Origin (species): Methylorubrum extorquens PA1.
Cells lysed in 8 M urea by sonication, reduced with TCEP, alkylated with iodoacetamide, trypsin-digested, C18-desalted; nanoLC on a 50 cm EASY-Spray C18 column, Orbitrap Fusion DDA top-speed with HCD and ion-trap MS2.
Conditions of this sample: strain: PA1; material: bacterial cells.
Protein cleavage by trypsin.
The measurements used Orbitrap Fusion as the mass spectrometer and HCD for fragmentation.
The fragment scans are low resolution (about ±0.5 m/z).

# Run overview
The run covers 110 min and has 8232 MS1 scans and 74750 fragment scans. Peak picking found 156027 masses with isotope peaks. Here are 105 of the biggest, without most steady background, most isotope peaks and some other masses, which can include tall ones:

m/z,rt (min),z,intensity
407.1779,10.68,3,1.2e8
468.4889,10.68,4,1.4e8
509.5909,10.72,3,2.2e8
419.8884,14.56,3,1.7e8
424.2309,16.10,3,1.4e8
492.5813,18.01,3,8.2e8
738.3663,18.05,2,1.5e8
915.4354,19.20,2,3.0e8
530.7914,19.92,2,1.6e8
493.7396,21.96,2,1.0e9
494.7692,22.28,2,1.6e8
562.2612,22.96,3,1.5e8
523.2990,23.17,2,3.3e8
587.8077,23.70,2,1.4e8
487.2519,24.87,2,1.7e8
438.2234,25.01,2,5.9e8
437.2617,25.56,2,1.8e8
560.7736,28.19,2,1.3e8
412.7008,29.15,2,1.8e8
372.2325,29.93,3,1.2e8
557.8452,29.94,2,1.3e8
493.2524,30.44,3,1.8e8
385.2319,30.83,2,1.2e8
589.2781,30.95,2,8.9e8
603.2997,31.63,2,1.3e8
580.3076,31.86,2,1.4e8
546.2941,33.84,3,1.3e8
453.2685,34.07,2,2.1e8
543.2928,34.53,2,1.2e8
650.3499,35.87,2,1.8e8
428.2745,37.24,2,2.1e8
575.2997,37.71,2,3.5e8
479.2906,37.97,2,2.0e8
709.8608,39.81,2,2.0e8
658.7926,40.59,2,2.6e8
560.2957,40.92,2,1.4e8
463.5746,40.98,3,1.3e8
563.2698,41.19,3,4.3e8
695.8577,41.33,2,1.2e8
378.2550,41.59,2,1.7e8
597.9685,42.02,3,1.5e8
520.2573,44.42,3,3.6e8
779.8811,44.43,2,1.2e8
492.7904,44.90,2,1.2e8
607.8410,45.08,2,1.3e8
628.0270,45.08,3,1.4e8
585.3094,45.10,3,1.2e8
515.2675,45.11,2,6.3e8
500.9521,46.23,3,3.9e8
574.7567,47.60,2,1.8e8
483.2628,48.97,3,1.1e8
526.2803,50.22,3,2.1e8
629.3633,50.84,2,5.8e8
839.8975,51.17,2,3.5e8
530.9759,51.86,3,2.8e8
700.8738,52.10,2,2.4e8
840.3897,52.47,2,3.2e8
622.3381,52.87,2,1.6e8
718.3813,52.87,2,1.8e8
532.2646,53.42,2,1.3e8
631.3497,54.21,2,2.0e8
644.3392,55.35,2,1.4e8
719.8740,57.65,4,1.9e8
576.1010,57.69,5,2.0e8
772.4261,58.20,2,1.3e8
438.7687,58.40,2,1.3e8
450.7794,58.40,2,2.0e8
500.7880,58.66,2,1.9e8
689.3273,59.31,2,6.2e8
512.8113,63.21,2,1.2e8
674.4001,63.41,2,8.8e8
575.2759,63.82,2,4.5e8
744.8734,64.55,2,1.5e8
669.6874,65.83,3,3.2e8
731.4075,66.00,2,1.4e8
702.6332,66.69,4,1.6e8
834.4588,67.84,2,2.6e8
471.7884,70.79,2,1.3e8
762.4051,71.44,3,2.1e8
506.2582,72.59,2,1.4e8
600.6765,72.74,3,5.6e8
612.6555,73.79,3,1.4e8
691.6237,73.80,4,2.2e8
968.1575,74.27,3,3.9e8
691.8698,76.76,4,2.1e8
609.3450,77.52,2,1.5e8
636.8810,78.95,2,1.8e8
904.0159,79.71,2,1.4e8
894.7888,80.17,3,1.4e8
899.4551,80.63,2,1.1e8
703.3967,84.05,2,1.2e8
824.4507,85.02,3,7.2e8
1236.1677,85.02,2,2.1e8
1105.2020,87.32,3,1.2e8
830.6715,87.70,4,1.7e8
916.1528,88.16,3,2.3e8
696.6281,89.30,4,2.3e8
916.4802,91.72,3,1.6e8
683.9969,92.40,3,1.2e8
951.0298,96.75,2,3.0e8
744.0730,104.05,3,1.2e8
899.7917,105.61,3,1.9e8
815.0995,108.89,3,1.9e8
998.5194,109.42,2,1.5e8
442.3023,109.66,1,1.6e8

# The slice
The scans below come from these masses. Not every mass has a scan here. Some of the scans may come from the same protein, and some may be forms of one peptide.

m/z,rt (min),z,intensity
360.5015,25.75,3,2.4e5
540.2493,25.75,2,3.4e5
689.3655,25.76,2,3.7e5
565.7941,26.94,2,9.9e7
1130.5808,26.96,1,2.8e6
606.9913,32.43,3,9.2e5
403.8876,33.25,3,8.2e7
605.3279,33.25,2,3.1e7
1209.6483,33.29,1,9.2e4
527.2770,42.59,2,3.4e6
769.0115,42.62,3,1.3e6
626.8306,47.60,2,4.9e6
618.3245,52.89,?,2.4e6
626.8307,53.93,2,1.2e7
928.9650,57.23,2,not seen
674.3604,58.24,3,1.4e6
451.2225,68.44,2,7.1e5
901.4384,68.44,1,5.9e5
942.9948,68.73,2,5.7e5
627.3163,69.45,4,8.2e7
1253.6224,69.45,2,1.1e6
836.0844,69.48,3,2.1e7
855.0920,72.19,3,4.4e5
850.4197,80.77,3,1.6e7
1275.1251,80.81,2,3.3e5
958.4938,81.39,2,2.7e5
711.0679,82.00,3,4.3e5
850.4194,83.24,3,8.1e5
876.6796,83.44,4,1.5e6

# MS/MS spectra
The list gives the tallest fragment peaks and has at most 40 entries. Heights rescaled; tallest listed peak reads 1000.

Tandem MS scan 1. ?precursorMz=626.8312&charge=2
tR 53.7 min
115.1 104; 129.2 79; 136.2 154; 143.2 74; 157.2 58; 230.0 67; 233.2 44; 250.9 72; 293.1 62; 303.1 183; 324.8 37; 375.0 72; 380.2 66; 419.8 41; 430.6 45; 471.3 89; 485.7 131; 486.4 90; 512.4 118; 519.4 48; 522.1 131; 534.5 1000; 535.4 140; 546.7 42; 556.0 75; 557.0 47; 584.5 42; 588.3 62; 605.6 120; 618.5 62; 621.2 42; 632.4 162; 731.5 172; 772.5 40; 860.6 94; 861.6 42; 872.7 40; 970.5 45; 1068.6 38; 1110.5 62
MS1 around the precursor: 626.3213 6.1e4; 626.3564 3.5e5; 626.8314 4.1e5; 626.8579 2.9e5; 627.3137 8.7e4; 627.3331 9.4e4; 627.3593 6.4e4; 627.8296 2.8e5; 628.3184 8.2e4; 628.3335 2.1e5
Fragment annotation:
* 303.1 = y2
* 731.5 = y6
* 632.4 = y5
* 136.2 = imm Y
* 522.1 = b4
* 512.4 = y8(2+)
* 115.1 = a1
* 860.6 = y7
* 556.0 = y9(2+)
* 143.2 = b1
* 375.0 = b3-H2O
* 230.0 = b2
* 1110.5 = y9
* 157.2 = y1-H2O
* 519.4 = y4
* 621.2 = b5
* 861.6 = y7 13C
Possible peptides: {"[Carbamyl]-VSYEVLTDKR": "fairly high, 85%", "none of these": "very low, 15%"}
Source protein: Cold-shock protein (cspA, A0A1S1P6F4, Methylorubrum extorquens)

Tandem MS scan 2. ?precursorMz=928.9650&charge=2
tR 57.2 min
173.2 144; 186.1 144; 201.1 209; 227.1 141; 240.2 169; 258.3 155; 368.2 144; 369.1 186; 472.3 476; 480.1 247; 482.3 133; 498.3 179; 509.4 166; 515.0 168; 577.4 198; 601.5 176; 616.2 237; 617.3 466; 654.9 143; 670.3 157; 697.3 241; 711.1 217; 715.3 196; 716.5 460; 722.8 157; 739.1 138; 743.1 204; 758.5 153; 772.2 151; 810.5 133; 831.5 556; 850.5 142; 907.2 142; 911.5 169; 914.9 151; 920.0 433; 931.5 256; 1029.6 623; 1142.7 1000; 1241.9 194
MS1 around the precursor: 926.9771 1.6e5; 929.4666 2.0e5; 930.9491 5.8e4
Fragment annotation:
* 1142.7 = y10
* 1029.6 = y9
* 831.5 = y7
* 472.3 = y4
* 716.5 = y6
* 920.0 = prec-H2O(2+)
* 697.3 = b7-H2O
* 616.2 = b6
* 201.1 = b2
* 715.3 = b7
* 1241.9 = y11
* 369.1 = b4-NH3
* 498.3 = b5-NH3
* 601.5 = y5
* 173.2 = a2
* 368.2 = b4-H2O
* 810.5 = b8-H2O
Possible peptides: {"AEQGETVLVVDDEPTVR": "high, 99%"}
Source protein: histidine kinase (BK022_09370, A0A1S1P712, Methylorubrum extorquens)

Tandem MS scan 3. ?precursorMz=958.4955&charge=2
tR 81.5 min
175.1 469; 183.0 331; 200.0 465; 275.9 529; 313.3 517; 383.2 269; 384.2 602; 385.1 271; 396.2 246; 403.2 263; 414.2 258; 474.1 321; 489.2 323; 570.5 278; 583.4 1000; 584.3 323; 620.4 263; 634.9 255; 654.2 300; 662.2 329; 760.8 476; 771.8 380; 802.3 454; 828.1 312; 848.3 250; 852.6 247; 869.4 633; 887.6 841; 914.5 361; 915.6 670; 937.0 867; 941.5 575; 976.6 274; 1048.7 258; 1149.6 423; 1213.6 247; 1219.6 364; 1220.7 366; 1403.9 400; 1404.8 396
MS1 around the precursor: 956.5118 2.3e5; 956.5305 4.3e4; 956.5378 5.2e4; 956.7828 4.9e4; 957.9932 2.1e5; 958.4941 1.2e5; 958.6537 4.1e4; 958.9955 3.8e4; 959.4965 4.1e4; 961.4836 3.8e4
Fragment annotation: no ion series assigned
Possible peptides: unidentified

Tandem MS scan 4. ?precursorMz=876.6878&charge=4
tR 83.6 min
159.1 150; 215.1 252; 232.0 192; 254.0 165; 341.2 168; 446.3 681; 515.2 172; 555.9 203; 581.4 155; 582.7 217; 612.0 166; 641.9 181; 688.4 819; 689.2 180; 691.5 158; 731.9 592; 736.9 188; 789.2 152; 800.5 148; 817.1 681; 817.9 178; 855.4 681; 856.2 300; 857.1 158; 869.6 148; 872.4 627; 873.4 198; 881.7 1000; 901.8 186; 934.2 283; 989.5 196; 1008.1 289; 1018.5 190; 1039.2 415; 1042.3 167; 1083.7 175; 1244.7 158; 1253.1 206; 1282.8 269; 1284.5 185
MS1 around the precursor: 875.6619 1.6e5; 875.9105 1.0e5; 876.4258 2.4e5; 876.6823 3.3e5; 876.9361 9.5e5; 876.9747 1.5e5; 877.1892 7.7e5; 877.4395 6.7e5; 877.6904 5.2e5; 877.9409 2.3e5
Fragment annotation:
* 881.7 = y16(2+)
* 688.4 = y12(2+)
* 446.3 = b4
* 817.1 = y15(2+)
* 855.4 = y7
* 731.9 = y13(2+)
* 1039.2 = y19(2+)
* 856.2 = y7 13C
* 1253.1 = y23(2+)
* 232.0 = b2
* 515.2 = a5
* 159.1 = imm W
* 800.5 = b8
Possible peptides: {"AC[Carbamidomethyl]ITPVSAAEGQEITTIEGLSPDGNHPVQVAWR": "fairly high, 90%"}
Source protein: Oxidoreductase, 2Fe-2S subunit (TK0001_0782, A0A2N9AJ47, Methylorubrum extorquens)

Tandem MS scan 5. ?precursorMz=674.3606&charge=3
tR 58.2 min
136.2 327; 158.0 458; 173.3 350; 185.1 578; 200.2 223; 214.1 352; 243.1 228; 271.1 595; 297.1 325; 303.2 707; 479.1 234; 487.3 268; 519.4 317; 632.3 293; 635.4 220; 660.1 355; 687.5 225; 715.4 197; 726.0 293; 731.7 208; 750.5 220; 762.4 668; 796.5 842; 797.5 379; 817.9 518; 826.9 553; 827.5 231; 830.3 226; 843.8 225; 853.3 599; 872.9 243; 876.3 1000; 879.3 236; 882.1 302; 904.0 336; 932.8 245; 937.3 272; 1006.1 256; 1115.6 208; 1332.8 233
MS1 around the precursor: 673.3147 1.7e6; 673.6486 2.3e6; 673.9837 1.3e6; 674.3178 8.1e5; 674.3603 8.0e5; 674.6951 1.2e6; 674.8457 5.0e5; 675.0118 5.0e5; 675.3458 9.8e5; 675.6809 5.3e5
Compared with scan 1, this peptide measures about 768.41 Da heavier. The peaks in common include that scan's y2, y4 and y5.
Fragment annotation:
* 876.3 = y15(2+)
* 303.2 = y2
* 762.4 = y13(2+)
* 271.1 = b2
* 826.9 = y14(2+)
* 158.0 = b1
* 519.4 = y4
* 632.3 = y5
* 932.8 = y16(2+)
* 243.1 = a2
Possible peptides: {"[Carbamyl]-NLVEGQKVSYEVLTDKR": "fairly high, 90%"}
Source protein: Cold-shock protein (cspA, A0A1S1P6F4, Methylorubrum extorquens)

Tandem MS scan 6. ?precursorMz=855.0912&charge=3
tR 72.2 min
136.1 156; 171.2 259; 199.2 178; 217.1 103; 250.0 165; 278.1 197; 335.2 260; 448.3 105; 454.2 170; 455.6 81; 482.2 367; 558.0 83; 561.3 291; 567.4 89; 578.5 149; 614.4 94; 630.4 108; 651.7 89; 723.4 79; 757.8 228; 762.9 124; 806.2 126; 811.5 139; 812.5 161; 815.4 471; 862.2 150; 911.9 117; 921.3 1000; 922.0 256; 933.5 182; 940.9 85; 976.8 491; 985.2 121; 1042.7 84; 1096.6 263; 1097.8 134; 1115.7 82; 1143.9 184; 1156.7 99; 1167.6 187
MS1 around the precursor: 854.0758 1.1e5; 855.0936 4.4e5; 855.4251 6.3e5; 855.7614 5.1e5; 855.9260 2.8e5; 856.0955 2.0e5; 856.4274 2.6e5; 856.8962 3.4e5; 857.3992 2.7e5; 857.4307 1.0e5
Fragment annotation:
* 921.3 = y17(2+)
* 815.4 = y15(2+)
* 482.2 = b4
* 561.3 = y5
* 335.2 = b3
* 757.8 = y14(2+)
* 278.1 = b2
* 1143.9 = y21(2+)
* 136.1 = imm Y
* 811.5 = y7
* 762.9 = y21(3+)
* 985.2 = y18(2+)
* 1156.7 = y10
* 614.4 = y17(3+)
* 723.4 = b6
Possible peptides: {"[Carbamidomethyl]-GYGFIQPDDGGKDVFVHISAVER": "medium, 70%", "none of these": "very low, 30%"}
Source protein: Cold-shock protein (cspA, A0A1S1P6F4, Methylorubrum extorquens), if the peptide is right

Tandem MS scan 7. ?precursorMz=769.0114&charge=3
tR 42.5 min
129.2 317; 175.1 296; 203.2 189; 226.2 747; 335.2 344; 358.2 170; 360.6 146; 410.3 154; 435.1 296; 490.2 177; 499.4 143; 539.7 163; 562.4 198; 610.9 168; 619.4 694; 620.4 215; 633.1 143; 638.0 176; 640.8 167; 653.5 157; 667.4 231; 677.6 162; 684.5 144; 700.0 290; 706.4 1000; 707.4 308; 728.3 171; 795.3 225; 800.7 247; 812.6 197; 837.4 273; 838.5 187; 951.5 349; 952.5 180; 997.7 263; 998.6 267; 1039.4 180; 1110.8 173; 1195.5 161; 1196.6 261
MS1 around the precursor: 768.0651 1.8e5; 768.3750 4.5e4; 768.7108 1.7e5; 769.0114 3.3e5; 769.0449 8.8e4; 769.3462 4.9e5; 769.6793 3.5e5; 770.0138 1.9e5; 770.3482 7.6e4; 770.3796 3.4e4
Fragment annotation:
* 706.4 = y6
* 619.4 = y5
* 951.5 = y8
* 335.2 = y2
* 707.4 = y6 13C
* 175.1 = y1 or a2
* 837.4 = y7
* 997.7 = b9
* 800.7 = b14(2+)
* 620.4 = y5 13C
* 562.4 = y4
* 203.2 = b2
* 838.5 = y7 13C
* 952.5 = y8 13C
* 1110.8 = b10
* 1195.5 = y10
* 410.3 = b4-H2O
* 499.4 = b9(2+)
Possible peptides: {"DSPKPTDQQIDENMSGNIC[Carbamidomethyl]R": "high, 99%"}
Source protein: Oxidoreductase, 2Fe-2S subunit (TK0001_0782, A0A2N9AJ47, Methylorubrum extorquens)

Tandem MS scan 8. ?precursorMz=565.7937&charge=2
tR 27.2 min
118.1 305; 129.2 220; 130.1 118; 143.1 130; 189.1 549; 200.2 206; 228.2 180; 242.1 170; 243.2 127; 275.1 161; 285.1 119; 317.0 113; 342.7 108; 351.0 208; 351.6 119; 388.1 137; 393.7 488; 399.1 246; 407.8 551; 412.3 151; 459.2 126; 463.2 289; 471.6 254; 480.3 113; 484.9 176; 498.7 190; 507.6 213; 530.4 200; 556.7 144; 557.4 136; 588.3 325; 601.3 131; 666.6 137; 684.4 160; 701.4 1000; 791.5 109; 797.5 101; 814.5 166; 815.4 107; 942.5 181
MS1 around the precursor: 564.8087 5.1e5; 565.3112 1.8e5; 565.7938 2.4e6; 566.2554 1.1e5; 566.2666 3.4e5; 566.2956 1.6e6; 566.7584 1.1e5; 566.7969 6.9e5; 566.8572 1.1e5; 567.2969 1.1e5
Fragment annotation:
* 701.4 = b8
* 407.8 = b9(2+)
* 189.1 = y2
* 118.1 = y1
* 530.4 = b6
* 942.5 = b10
* 814.5 = b9
* 684.4 = b8-NH3
* 412.3 = y4-H2O
* 556.7 = prec-H2O(2+)
* 388.1 = b4
* 601.3 = y6
* 459.2 = b5
* 317.0 = y3
* 815.4 = b9 13C
* 797.5 = b9-NH3
Possible peptides: {"SGKDAAGNLQAV": "high, 99%"}
Source protein: Cold-shock protein (cspA, A0A1S1P6F4, Methylorubrum extorquens)

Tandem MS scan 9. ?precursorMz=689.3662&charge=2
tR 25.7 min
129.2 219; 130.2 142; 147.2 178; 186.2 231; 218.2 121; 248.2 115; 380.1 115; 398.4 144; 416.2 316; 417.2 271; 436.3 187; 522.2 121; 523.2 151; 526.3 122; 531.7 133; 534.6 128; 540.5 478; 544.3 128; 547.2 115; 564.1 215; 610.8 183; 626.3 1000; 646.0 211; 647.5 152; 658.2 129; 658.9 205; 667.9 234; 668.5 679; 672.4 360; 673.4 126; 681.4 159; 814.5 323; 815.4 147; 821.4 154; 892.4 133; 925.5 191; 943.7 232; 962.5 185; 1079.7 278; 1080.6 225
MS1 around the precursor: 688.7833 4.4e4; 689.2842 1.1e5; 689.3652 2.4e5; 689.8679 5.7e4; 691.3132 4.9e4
Fragment annotation:
* 540.5 = y11(2+)
* 672.4 = y7
* 814.5 = y9
* 416.2 = y4
* 1079.7 = y11
* 186.2 = b2
* 1080.6 = y11 13C
* 129.2 = y1-H2O
* 925.5 = y10-NH3
* 436.3 = b4
* 962.5 = b10
* 147.2 = y1
* 815.4 = y9 13C
* 673.4 = y7 13C
* 248.2 = y2
Possible peptides: {"[Carbamyl]-AAIHQAAGQAPATK": "medium, 75%", "none of these": "very low, 25%"}
Source protein: Oxidoreductase, 2Fe-2S subunit (TK0001_0782, A0A2N9AJ47, Methylorubrum extorquens), if the peptide is right

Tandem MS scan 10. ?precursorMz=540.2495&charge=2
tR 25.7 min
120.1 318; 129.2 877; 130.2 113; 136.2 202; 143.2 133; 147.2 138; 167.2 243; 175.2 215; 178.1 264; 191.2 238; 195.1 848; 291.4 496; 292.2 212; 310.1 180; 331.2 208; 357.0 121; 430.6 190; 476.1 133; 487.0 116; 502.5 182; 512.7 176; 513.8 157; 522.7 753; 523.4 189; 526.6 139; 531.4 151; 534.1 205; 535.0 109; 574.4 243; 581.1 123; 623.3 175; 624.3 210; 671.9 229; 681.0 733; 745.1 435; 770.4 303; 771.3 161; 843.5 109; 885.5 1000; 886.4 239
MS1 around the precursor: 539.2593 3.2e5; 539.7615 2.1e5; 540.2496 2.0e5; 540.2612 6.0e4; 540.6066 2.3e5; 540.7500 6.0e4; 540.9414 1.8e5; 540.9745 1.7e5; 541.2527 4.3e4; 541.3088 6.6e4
Fragment annotation:
* 885.5 = y7
* 195.1 = b2
* 120.1 = imm F
* 770.4 = y6
* 167.2 = a2
* 886.4 = y7 13C
* 175.2 = y1
* 331.2 = y3
* 136.2 = imm Y
* 310.1 = b3
* 623.3 = y5
* 771.3 = y6 13C
* 531.4 = prec-H2O(2+)
Possible peptides: {"GHDFYEGVR": "high, 99%"}
Source protein: 3-hydroxyisobutyryl-CoA hydrolase (TK0001_1200, A0A2N9AKM5, Methylorubrum extorquens)

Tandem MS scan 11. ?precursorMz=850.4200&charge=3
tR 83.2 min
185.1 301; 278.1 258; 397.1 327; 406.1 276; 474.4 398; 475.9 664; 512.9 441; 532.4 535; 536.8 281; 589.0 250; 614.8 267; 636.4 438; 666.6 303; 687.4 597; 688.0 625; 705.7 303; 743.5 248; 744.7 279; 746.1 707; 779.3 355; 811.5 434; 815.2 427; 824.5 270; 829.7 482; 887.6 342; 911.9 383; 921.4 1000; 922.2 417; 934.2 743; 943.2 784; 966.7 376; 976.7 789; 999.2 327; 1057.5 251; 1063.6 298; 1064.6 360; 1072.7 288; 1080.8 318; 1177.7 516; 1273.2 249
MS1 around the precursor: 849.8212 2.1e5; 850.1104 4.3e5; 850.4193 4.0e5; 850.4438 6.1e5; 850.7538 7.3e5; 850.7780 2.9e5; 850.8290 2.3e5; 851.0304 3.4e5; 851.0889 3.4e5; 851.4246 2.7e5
Fragment annotation:
* 636.4 = y11(2+)
* 811.5 = y7
* 474.4 = y4
* 779.3 = y14(2+)
* 406.1 = y7(2+)
* 278.1 = b3
* 1057.5 = y9
* 743.5 = b21-H2O(3+)
Possible peptides: {"GYGFIQPDDGGK[Carbamyl]DVFVHISAVER": "low, 40%", "none of these": "low, 60%"}
Source protein: Cold-shock protein (cspA, A0A1S1P6F4, Methylorubrum extorquens), if the peptide is right

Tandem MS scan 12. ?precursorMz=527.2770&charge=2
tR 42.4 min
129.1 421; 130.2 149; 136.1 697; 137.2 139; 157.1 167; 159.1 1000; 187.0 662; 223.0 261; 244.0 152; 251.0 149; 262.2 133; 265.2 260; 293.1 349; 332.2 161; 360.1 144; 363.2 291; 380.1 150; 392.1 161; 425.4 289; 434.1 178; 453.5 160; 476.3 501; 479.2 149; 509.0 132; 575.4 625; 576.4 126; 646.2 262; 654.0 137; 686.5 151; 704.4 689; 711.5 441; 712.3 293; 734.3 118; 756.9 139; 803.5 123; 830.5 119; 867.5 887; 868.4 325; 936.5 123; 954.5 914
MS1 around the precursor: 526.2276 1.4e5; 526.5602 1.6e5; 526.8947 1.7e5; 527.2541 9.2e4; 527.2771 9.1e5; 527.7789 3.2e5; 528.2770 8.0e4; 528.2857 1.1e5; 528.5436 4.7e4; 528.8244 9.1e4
Fragment annotation:
* 159.1 = a2
* 954.5 = y8
* 867.5 = y7
* 136.1 = imm Y
* 704.4 = y6
* 187.0 = b2
* 575.4 = y5
* 476.3 = y4
* 129.1 = y1-H2O
* 868.4 = y7 13C
* 363.2 = y3
* 425.4 = y7-H2O(2+)
* 332.2 = b3-H2O
* 479.2 = b4
* 262.2 = y2
* 576.4 = y5 13C
* 936.5 = y8-H2O
Possible peptides: {"VSYEVLTDK": "high, 99%"}
Source protein: Cold-shock protein (cspA, A0A1S1P6F4, Methylorubrum extorquens)

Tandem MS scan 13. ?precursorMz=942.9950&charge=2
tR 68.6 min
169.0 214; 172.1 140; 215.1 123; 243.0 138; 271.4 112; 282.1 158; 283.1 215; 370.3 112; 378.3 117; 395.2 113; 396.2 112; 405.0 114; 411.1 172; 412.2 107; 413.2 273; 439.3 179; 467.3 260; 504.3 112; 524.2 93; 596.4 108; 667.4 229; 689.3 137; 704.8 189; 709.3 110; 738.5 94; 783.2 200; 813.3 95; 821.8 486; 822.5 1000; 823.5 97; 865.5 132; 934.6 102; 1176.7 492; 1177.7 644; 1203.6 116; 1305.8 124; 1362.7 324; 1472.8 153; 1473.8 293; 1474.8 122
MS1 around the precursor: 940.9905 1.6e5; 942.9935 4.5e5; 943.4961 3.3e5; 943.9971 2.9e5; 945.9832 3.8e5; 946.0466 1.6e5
Fragment annotation:
* 1176.7 = y11
* 821.8 = y17(2+)
* 667.4 = y6
* 411.1 = b4
* 243.0 = b2
* 865.5 = y8
* 215.1 = a2 or y2-NH3
* 504.3 = y5
* 709.3 = b8
* 524.2 = b5
Possible peptides: {"LEPALGGAPDVVVYNASGR": "fairly high, 90%"}
Source protein: Oxidoreductase (BK022_24985, A0A1S1P0J8, Methylorubrum extorquens)

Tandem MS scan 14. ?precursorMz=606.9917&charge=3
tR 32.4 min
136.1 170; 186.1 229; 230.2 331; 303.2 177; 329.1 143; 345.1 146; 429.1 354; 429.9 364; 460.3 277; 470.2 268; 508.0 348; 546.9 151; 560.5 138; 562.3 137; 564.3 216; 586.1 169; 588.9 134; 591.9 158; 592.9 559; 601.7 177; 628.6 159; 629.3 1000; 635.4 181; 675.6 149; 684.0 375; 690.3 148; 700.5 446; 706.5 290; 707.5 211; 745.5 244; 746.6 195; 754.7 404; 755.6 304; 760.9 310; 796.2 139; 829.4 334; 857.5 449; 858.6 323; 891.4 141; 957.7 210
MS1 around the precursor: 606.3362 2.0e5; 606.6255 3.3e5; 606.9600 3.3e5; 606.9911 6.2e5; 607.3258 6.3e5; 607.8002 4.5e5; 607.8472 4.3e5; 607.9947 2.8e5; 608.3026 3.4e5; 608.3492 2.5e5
Fragment annotation:
* 592.9 = y12(2+)
* 857.5 = y8
* 508.0 = y15(3+)
* 760.9 = y15(2+)
* 706.5 = b7
* 460.3 = y4
* 745.5 = b8-H2O
* 186.1 = b2
* 564.3 = b5
* 635.4 = b6
* 628.6 = y13(2+)
* 891.4 = b9
Possible peptides: {"[Carbamyl]-AAIHQAAGQAPATKGDRL": "medium, 80%", "none of these": "very low, 20%"}
Source protein: Oxidoreductase, 2Fe-2S subunit (TK0001_0782, A0A2N9AJ47, Methylorubrum extorquens), if the peptide is right

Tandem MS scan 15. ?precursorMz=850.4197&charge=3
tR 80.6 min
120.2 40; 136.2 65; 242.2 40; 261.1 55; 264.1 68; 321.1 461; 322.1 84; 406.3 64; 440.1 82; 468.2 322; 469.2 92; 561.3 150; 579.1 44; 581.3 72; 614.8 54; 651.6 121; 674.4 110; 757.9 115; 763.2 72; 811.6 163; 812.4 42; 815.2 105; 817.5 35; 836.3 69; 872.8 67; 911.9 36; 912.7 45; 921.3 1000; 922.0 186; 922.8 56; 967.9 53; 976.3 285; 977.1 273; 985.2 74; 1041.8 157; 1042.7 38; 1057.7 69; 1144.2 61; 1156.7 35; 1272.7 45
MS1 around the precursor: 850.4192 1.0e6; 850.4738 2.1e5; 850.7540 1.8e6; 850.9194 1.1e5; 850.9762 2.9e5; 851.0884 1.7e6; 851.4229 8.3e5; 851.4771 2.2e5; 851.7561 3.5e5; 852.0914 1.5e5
Fragment annotation:
* 921.3 = y17(2+) or b8
* 321.1 = b3
* 468.2 = b4
* 976.3 = y18-H2O(2+) or y18-NH3(2+)
* 811.6 = y7 or b15-H2O(2+)
* 1041.8 = y19(2+)
* 561.3 = y5
* 757.9 = y14(2+)
* 674.4 = y6
* 815.2 = y15(2+)
* 469.2 = b4 13C
* 440.1 = a4
* 985.2 = y18(2+)
* 581.3 = b5
* 1057.7 = y9
* 264.1 = b2
* 136.2 = imm Y
* 406.3 = y7(2+)
* 120.2 = imm F
* 1156.7 = y10
Possible peptides: {"[Carbamyl]-GYGFIQPDDGGKDVFVHISAVER": "fairly high, 90%"}
Source protein: Cold-shock protein (cspA, A0A1S1P6F4, Methylorubrum extorquens)

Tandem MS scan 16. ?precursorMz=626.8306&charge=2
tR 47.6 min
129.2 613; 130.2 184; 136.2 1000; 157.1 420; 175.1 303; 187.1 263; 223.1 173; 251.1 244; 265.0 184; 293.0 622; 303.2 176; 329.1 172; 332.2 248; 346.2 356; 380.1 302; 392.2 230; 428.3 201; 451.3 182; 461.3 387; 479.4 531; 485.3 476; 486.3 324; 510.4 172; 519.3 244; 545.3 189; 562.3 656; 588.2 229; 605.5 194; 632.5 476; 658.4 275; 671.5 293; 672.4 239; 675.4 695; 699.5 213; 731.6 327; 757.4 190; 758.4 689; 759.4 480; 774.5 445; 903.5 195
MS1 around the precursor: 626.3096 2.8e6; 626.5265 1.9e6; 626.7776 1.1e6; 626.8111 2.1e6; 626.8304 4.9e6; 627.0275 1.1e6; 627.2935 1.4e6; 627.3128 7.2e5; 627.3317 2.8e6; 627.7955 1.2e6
Relative to scan 12, the neutral mass is about 199.11 Da heavier. The peaks in common include scan 12's b2. Moved by the same mass: scan 12's y2 to 461.3 (y3 here), y3 to 562.3 (y4 here), y4 to 675.4 (y5 here), y5 to 774.5 (y6 here), y6 to 903.5 (y7 here).
Fragment annotation:
* 136.2 = imm Y
* 675.4 = y5
* 562.3 = y4
* 774.5 = y6
* 157.1 = y1-H2O
* 461.3 = y3
* 346.2 = y2
* 175.1 = y1
* 658.4 = y5-NH3
* 187.1 = b2
* 332.2 = b3-H2O
* 903.5 = y7
* 757.4 = y6-NH3
* 545.3 = y4-NH3
* 451.3 = a4
* 329.1 = y2-NH3 or y5-H2O(2+)
Possible peptides: {"VSYEVLTDK[Carbamyl]R": "fairly high, 90%"}
Source protein: Cold-shock protein (cspA, A0A1S1P6F4, Methylorubrum extorquens)

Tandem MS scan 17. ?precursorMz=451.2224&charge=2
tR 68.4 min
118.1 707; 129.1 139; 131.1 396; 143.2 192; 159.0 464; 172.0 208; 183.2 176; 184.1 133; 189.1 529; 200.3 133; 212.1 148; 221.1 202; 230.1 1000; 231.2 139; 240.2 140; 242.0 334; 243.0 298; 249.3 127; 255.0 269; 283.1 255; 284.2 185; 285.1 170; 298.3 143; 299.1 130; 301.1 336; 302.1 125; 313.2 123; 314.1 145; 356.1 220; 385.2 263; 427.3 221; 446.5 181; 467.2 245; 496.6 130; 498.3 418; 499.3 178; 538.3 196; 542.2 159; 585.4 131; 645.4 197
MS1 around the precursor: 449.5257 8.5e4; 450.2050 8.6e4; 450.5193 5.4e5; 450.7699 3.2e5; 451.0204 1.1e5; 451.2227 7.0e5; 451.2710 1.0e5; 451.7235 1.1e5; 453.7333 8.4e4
Against scan 8, this peptide measures about 229.14 Da lighter. The peaks in common include scan 8's y1 and y2. Moved by the same mass: scan 8's b4 to 159.0 (b1 here), b5 to 230.1 (b2 here), b6 to 301.1 (b3 here), b9 to 585.4 (b6 here).
Fragment annotation:
* 230.1 = b2
* 118.1 = y1
* 189.1 = y2
* 159.0 = b1
* 131.1 = a1
* 301.1 = b3
* 283.1 = b3-H2O
* 212.1 = b2-H2O
* 585.4 = b6
Possible peptides: {"[Carbamyl]-DAAGNLQAV": "fairly high, 85%", "none of these": "very low, 15%"}
Source protein: Cold-shock protein (cspA, A0A1S1P6F4, Methylorubrum extorquens)

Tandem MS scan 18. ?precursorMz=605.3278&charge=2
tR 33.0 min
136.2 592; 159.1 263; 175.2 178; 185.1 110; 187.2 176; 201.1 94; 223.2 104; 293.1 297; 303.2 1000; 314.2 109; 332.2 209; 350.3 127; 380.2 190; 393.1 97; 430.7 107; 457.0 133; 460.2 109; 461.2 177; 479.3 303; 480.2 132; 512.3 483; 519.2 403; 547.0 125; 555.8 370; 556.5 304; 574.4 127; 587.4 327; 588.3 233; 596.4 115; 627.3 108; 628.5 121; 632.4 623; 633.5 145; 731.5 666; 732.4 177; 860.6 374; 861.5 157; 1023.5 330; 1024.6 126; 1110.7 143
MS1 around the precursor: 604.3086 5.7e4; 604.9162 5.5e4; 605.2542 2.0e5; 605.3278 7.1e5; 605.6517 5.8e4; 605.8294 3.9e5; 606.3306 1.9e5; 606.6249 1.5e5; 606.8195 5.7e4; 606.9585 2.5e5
Against scan 16, this peptide measures about 43.01 Da lighter. Recurring here: that scan's b2 and y1. Shifted by that mass: scan 16's y2 to 303.2, y4 to 519.2, y5 to 632.4, y6 to 731.5, y7 to 860.6.
Fragment annotation:
* 303.2 = y2
* 731.5 = y6
* 632.4 = y5
* 136.2 = imm Y
* 512.3 = y8(2+)
* 519.2 = y4
* 860.6 = y7
* 555.8 = y9(2+)
* 1023.5 = y8
* 479.3 = b4
* 159.1 = a2
* 332.2 = b3-H2O
* 175.2 = y1
* 732.4 = y6 13C
* 461.2 = b4-H2O
* 187.2 = b2
* 861.5 = y7 13C
* 633.5 = y5 13C
* 1110.7 = y9
* 480.2 = b4 13C
* 350.3 = b3
* 1024.6 = y8 13C
* 547.0 = y9-H2O(2+)
* 596.4 = prec-H2O(2+)
Possible peptides: {"VSYEVLTDKR": "high, 99%"}
Source protein: Cold-shock protein (cspA, A0A1S1P6F4, Methylorubrum extorquens)

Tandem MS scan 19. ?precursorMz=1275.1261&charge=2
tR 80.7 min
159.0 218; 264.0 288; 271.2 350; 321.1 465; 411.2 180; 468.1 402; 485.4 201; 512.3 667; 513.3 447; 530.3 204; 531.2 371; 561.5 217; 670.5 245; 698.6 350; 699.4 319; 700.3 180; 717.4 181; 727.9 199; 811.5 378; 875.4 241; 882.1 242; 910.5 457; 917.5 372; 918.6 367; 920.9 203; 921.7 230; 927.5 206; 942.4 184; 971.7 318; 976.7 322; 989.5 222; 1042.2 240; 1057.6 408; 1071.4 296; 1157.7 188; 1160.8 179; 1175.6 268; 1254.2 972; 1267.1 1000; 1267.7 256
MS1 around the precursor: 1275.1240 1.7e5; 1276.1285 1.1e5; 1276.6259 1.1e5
Fragment annotation:
* 1267.1 = prec-NH3(2+)
* 321.1 = b3
* 910.5 = y8
* 1057.6 = y9
* 468.1 = b4
* 811.5 = y7
* 264.0 = b2
* 920.9 = y17(2+)
Possible peptides: {"[Carbamyl]-GYGFIQPDDGGKDVFVHISAVER": "low, 40%", "none of these": "low, 60%"}
Source protein: Cold-shock protein (cspA, A0A1S1P6F4, Methylorubrum extorquens), if the peptide is right

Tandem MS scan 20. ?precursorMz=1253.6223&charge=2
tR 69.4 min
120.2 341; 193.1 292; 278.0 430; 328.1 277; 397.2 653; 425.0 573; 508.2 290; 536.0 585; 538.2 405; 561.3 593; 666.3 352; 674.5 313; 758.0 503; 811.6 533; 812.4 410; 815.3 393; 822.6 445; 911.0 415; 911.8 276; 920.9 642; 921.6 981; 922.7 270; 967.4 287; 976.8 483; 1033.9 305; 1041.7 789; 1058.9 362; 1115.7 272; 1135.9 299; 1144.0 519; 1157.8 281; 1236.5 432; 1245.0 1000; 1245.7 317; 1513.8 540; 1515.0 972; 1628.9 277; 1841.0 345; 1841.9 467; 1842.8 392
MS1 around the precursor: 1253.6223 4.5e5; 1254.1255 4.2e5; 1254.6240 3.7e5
Compared with scan 15, the neutral mass is about 43.01 Da lighter. Recurring here: scan 15's y5, y6, y15(2+) and y19(2+). Shifted by that mass: that scan's b3 to 278.0, b4 to 425.0, b5 to 538.2.
Fragment annotation:
* 1245.0 = prec-H2O(2+)
* 1041.7 = y19(2+)
* 397.2 = a4
* 920.9 = y17(2+)
* 561.3 = y5
* 425.0 = b4
* 1513.8 = y14
* 811.6 = y7
* 1144.0 = y21(2+)
* 1841.9 = y17 13C
* 278.0 = b3
* 538.2 = b5
* 815.3 = y15(2+)
* 666.3 = b6
* 1841.0 = y17
* 120.2 = imm F
* 674.5 = y6
* 193.1 = a2
* 1157.8 = b22-H2O(2+)
* 1628.9 = y15
Possible peptides: {"GYGFIQPDDGGKDVFVHISAVER": "high, 99%"}
Source protein: Cold-shock protein (cspA, A0A1S1P6F4, Methylorubrum extorquens)

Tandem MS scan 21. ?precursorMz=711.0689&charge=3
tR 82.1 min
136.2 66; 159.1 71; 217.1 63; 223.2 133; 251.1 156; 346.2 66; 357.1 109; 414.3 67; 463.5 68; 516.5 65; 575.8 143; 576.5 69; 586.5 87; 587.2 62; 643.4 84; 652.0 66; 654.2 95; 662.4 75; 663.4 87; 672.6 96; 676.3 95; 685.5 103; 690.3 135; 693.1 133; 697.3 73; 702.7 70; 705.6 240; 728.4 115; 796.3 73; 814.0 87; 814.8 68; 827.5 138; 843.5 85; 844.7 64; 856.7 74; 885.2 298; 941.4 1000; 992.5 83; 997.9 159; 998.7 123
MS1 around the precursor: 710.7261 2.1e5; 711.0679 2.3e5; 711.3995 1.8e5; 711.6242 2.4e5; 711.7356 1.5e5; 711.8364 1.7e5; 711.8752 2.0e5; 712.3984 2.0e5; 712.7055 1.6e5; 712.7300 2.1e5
Fragment annotation: no ion series assigned
Possible peptides: unassigned

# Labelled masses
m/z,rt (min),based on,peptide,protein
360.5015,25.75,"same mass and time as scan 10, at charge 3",GHDFYEGVR,3-hydroxyisobutyryl-CoA hydrolase (A0A2N9AKM5)
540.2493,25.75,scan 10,GHDFYEGVR,3-hydroxyisobutyryl-CoA hydrolase (A0A2N9AKM5)
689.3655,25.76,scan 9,[Carbamyl]-AAIHQAAGQAPATK (uncertain),"Oxidoreductase, 2Fe-2S subunit (A0A2N9AJ47), if the peptide is right"
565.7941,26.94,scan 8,SGKDAAGNLQAV,cspA
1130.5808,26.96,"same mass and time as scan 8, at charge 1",SGKDAAGNLQAV,cspA
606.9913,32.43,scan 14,[Carbamyl]-AAIHQAAGQAPATKGDRL (uncertain),"Oxidoreductase, 2Fe-2S subunit (A0A2N9AJ47), if the peptide is right"
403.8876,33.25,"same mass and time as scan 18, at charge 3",VSYEVLTDKR,cspA
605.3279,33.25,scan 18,VSYEVLTDKR,cspA
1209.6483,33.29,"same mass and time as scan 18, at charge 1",VSYEVLTDKR,cspA
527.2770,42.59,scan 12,VSYEVLTDK,cspA
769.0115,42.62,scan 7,DSPKPTDQQIDENMSGNIC[Carbamidomethyl]R,"Oxidoreductase, 2Fe-2S subunit (A0A2N9AJ47)"
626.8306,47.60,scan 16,VSYEVLTDK[Carbamyl]R,cspA
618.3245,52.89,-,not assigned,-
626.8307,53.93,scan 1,[Carbamyl]-VSYEVLTDKR,cspA
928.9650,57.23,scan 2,AEQGETVLVVDDEPTVR,histidine kinase (A0A1S1P712)
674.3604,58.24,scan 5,[Carbamyl]-NLVEGQKVSYEVLTDKR,cspA
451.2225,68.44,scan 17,[Carbamyl]-DAAGNLQAV,cspA
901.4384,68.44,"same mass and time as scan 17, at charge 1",[Carbamyl]-DAAGNLQAV,cspA
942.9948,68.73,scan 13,LEPALGGAPDVVVYNASGR,Oxidoreductase (A0A1S1P0J8)
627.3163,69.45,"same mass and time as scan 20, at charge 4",GYGFIQPDDGGKDVFVHISAVER,cspA
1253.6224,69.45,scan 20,GYGFIQPDDGGKDVFVHISAVER,cspA
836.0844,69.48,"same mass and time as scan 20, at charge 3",GYGFIQPDDGGKDVFVHISAVER,cspA
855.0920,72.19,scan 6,[Carbamidomethyl]-GYGFIQPDDGGKDVFVHISAVER (uncertain),"cspA, if the peptide is right"
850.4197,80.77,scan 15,[Carbamyl]-GYGFIQPDDGGKDVFVHISAVER,cspA
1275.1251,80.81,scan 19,[Carbamyl]-GYGFIQPDDGGKDVFVHISAVER (only a guess),"cspA, if the peptide is right"
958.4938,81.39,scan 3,not assigned,-
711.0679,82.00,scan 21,not assigned,-
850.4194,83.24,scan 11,GYGFIQPDDGGK[Carbamyl]DVFVHISAVER (only a guess),"cspA, if the peptide is right"
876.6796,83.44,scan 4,AC[Carbamidomethyl]ITPVSAAEGQEITTIEGLSPDGNHPVQVAWR,"Oxidoreductase, 2Fe-2S subunit (A0A2N9AJ47)"

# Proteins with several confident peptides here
- Scans 1, 5, 8, 12, 15, 16, 17, 18 and 20: 6 peptides of Cold-shock protein (cspA, A0A1S1P6F4, Methylorubrum extorquens). These scans cover residues 14-36 and 41-69 of its 69 residues. Scans 6, 11 and 19 may belong here too.
- Scans 4 and 7: 2 peptides of Oxidoreductase, 2Fe-2S subunit (TK0001_0782, A0A2N9AJ47, Methylorubrum extorquens). These scans cover residues 60-92 and 116-135 of its 161 residues. Scans 9 and 14 may belong here too.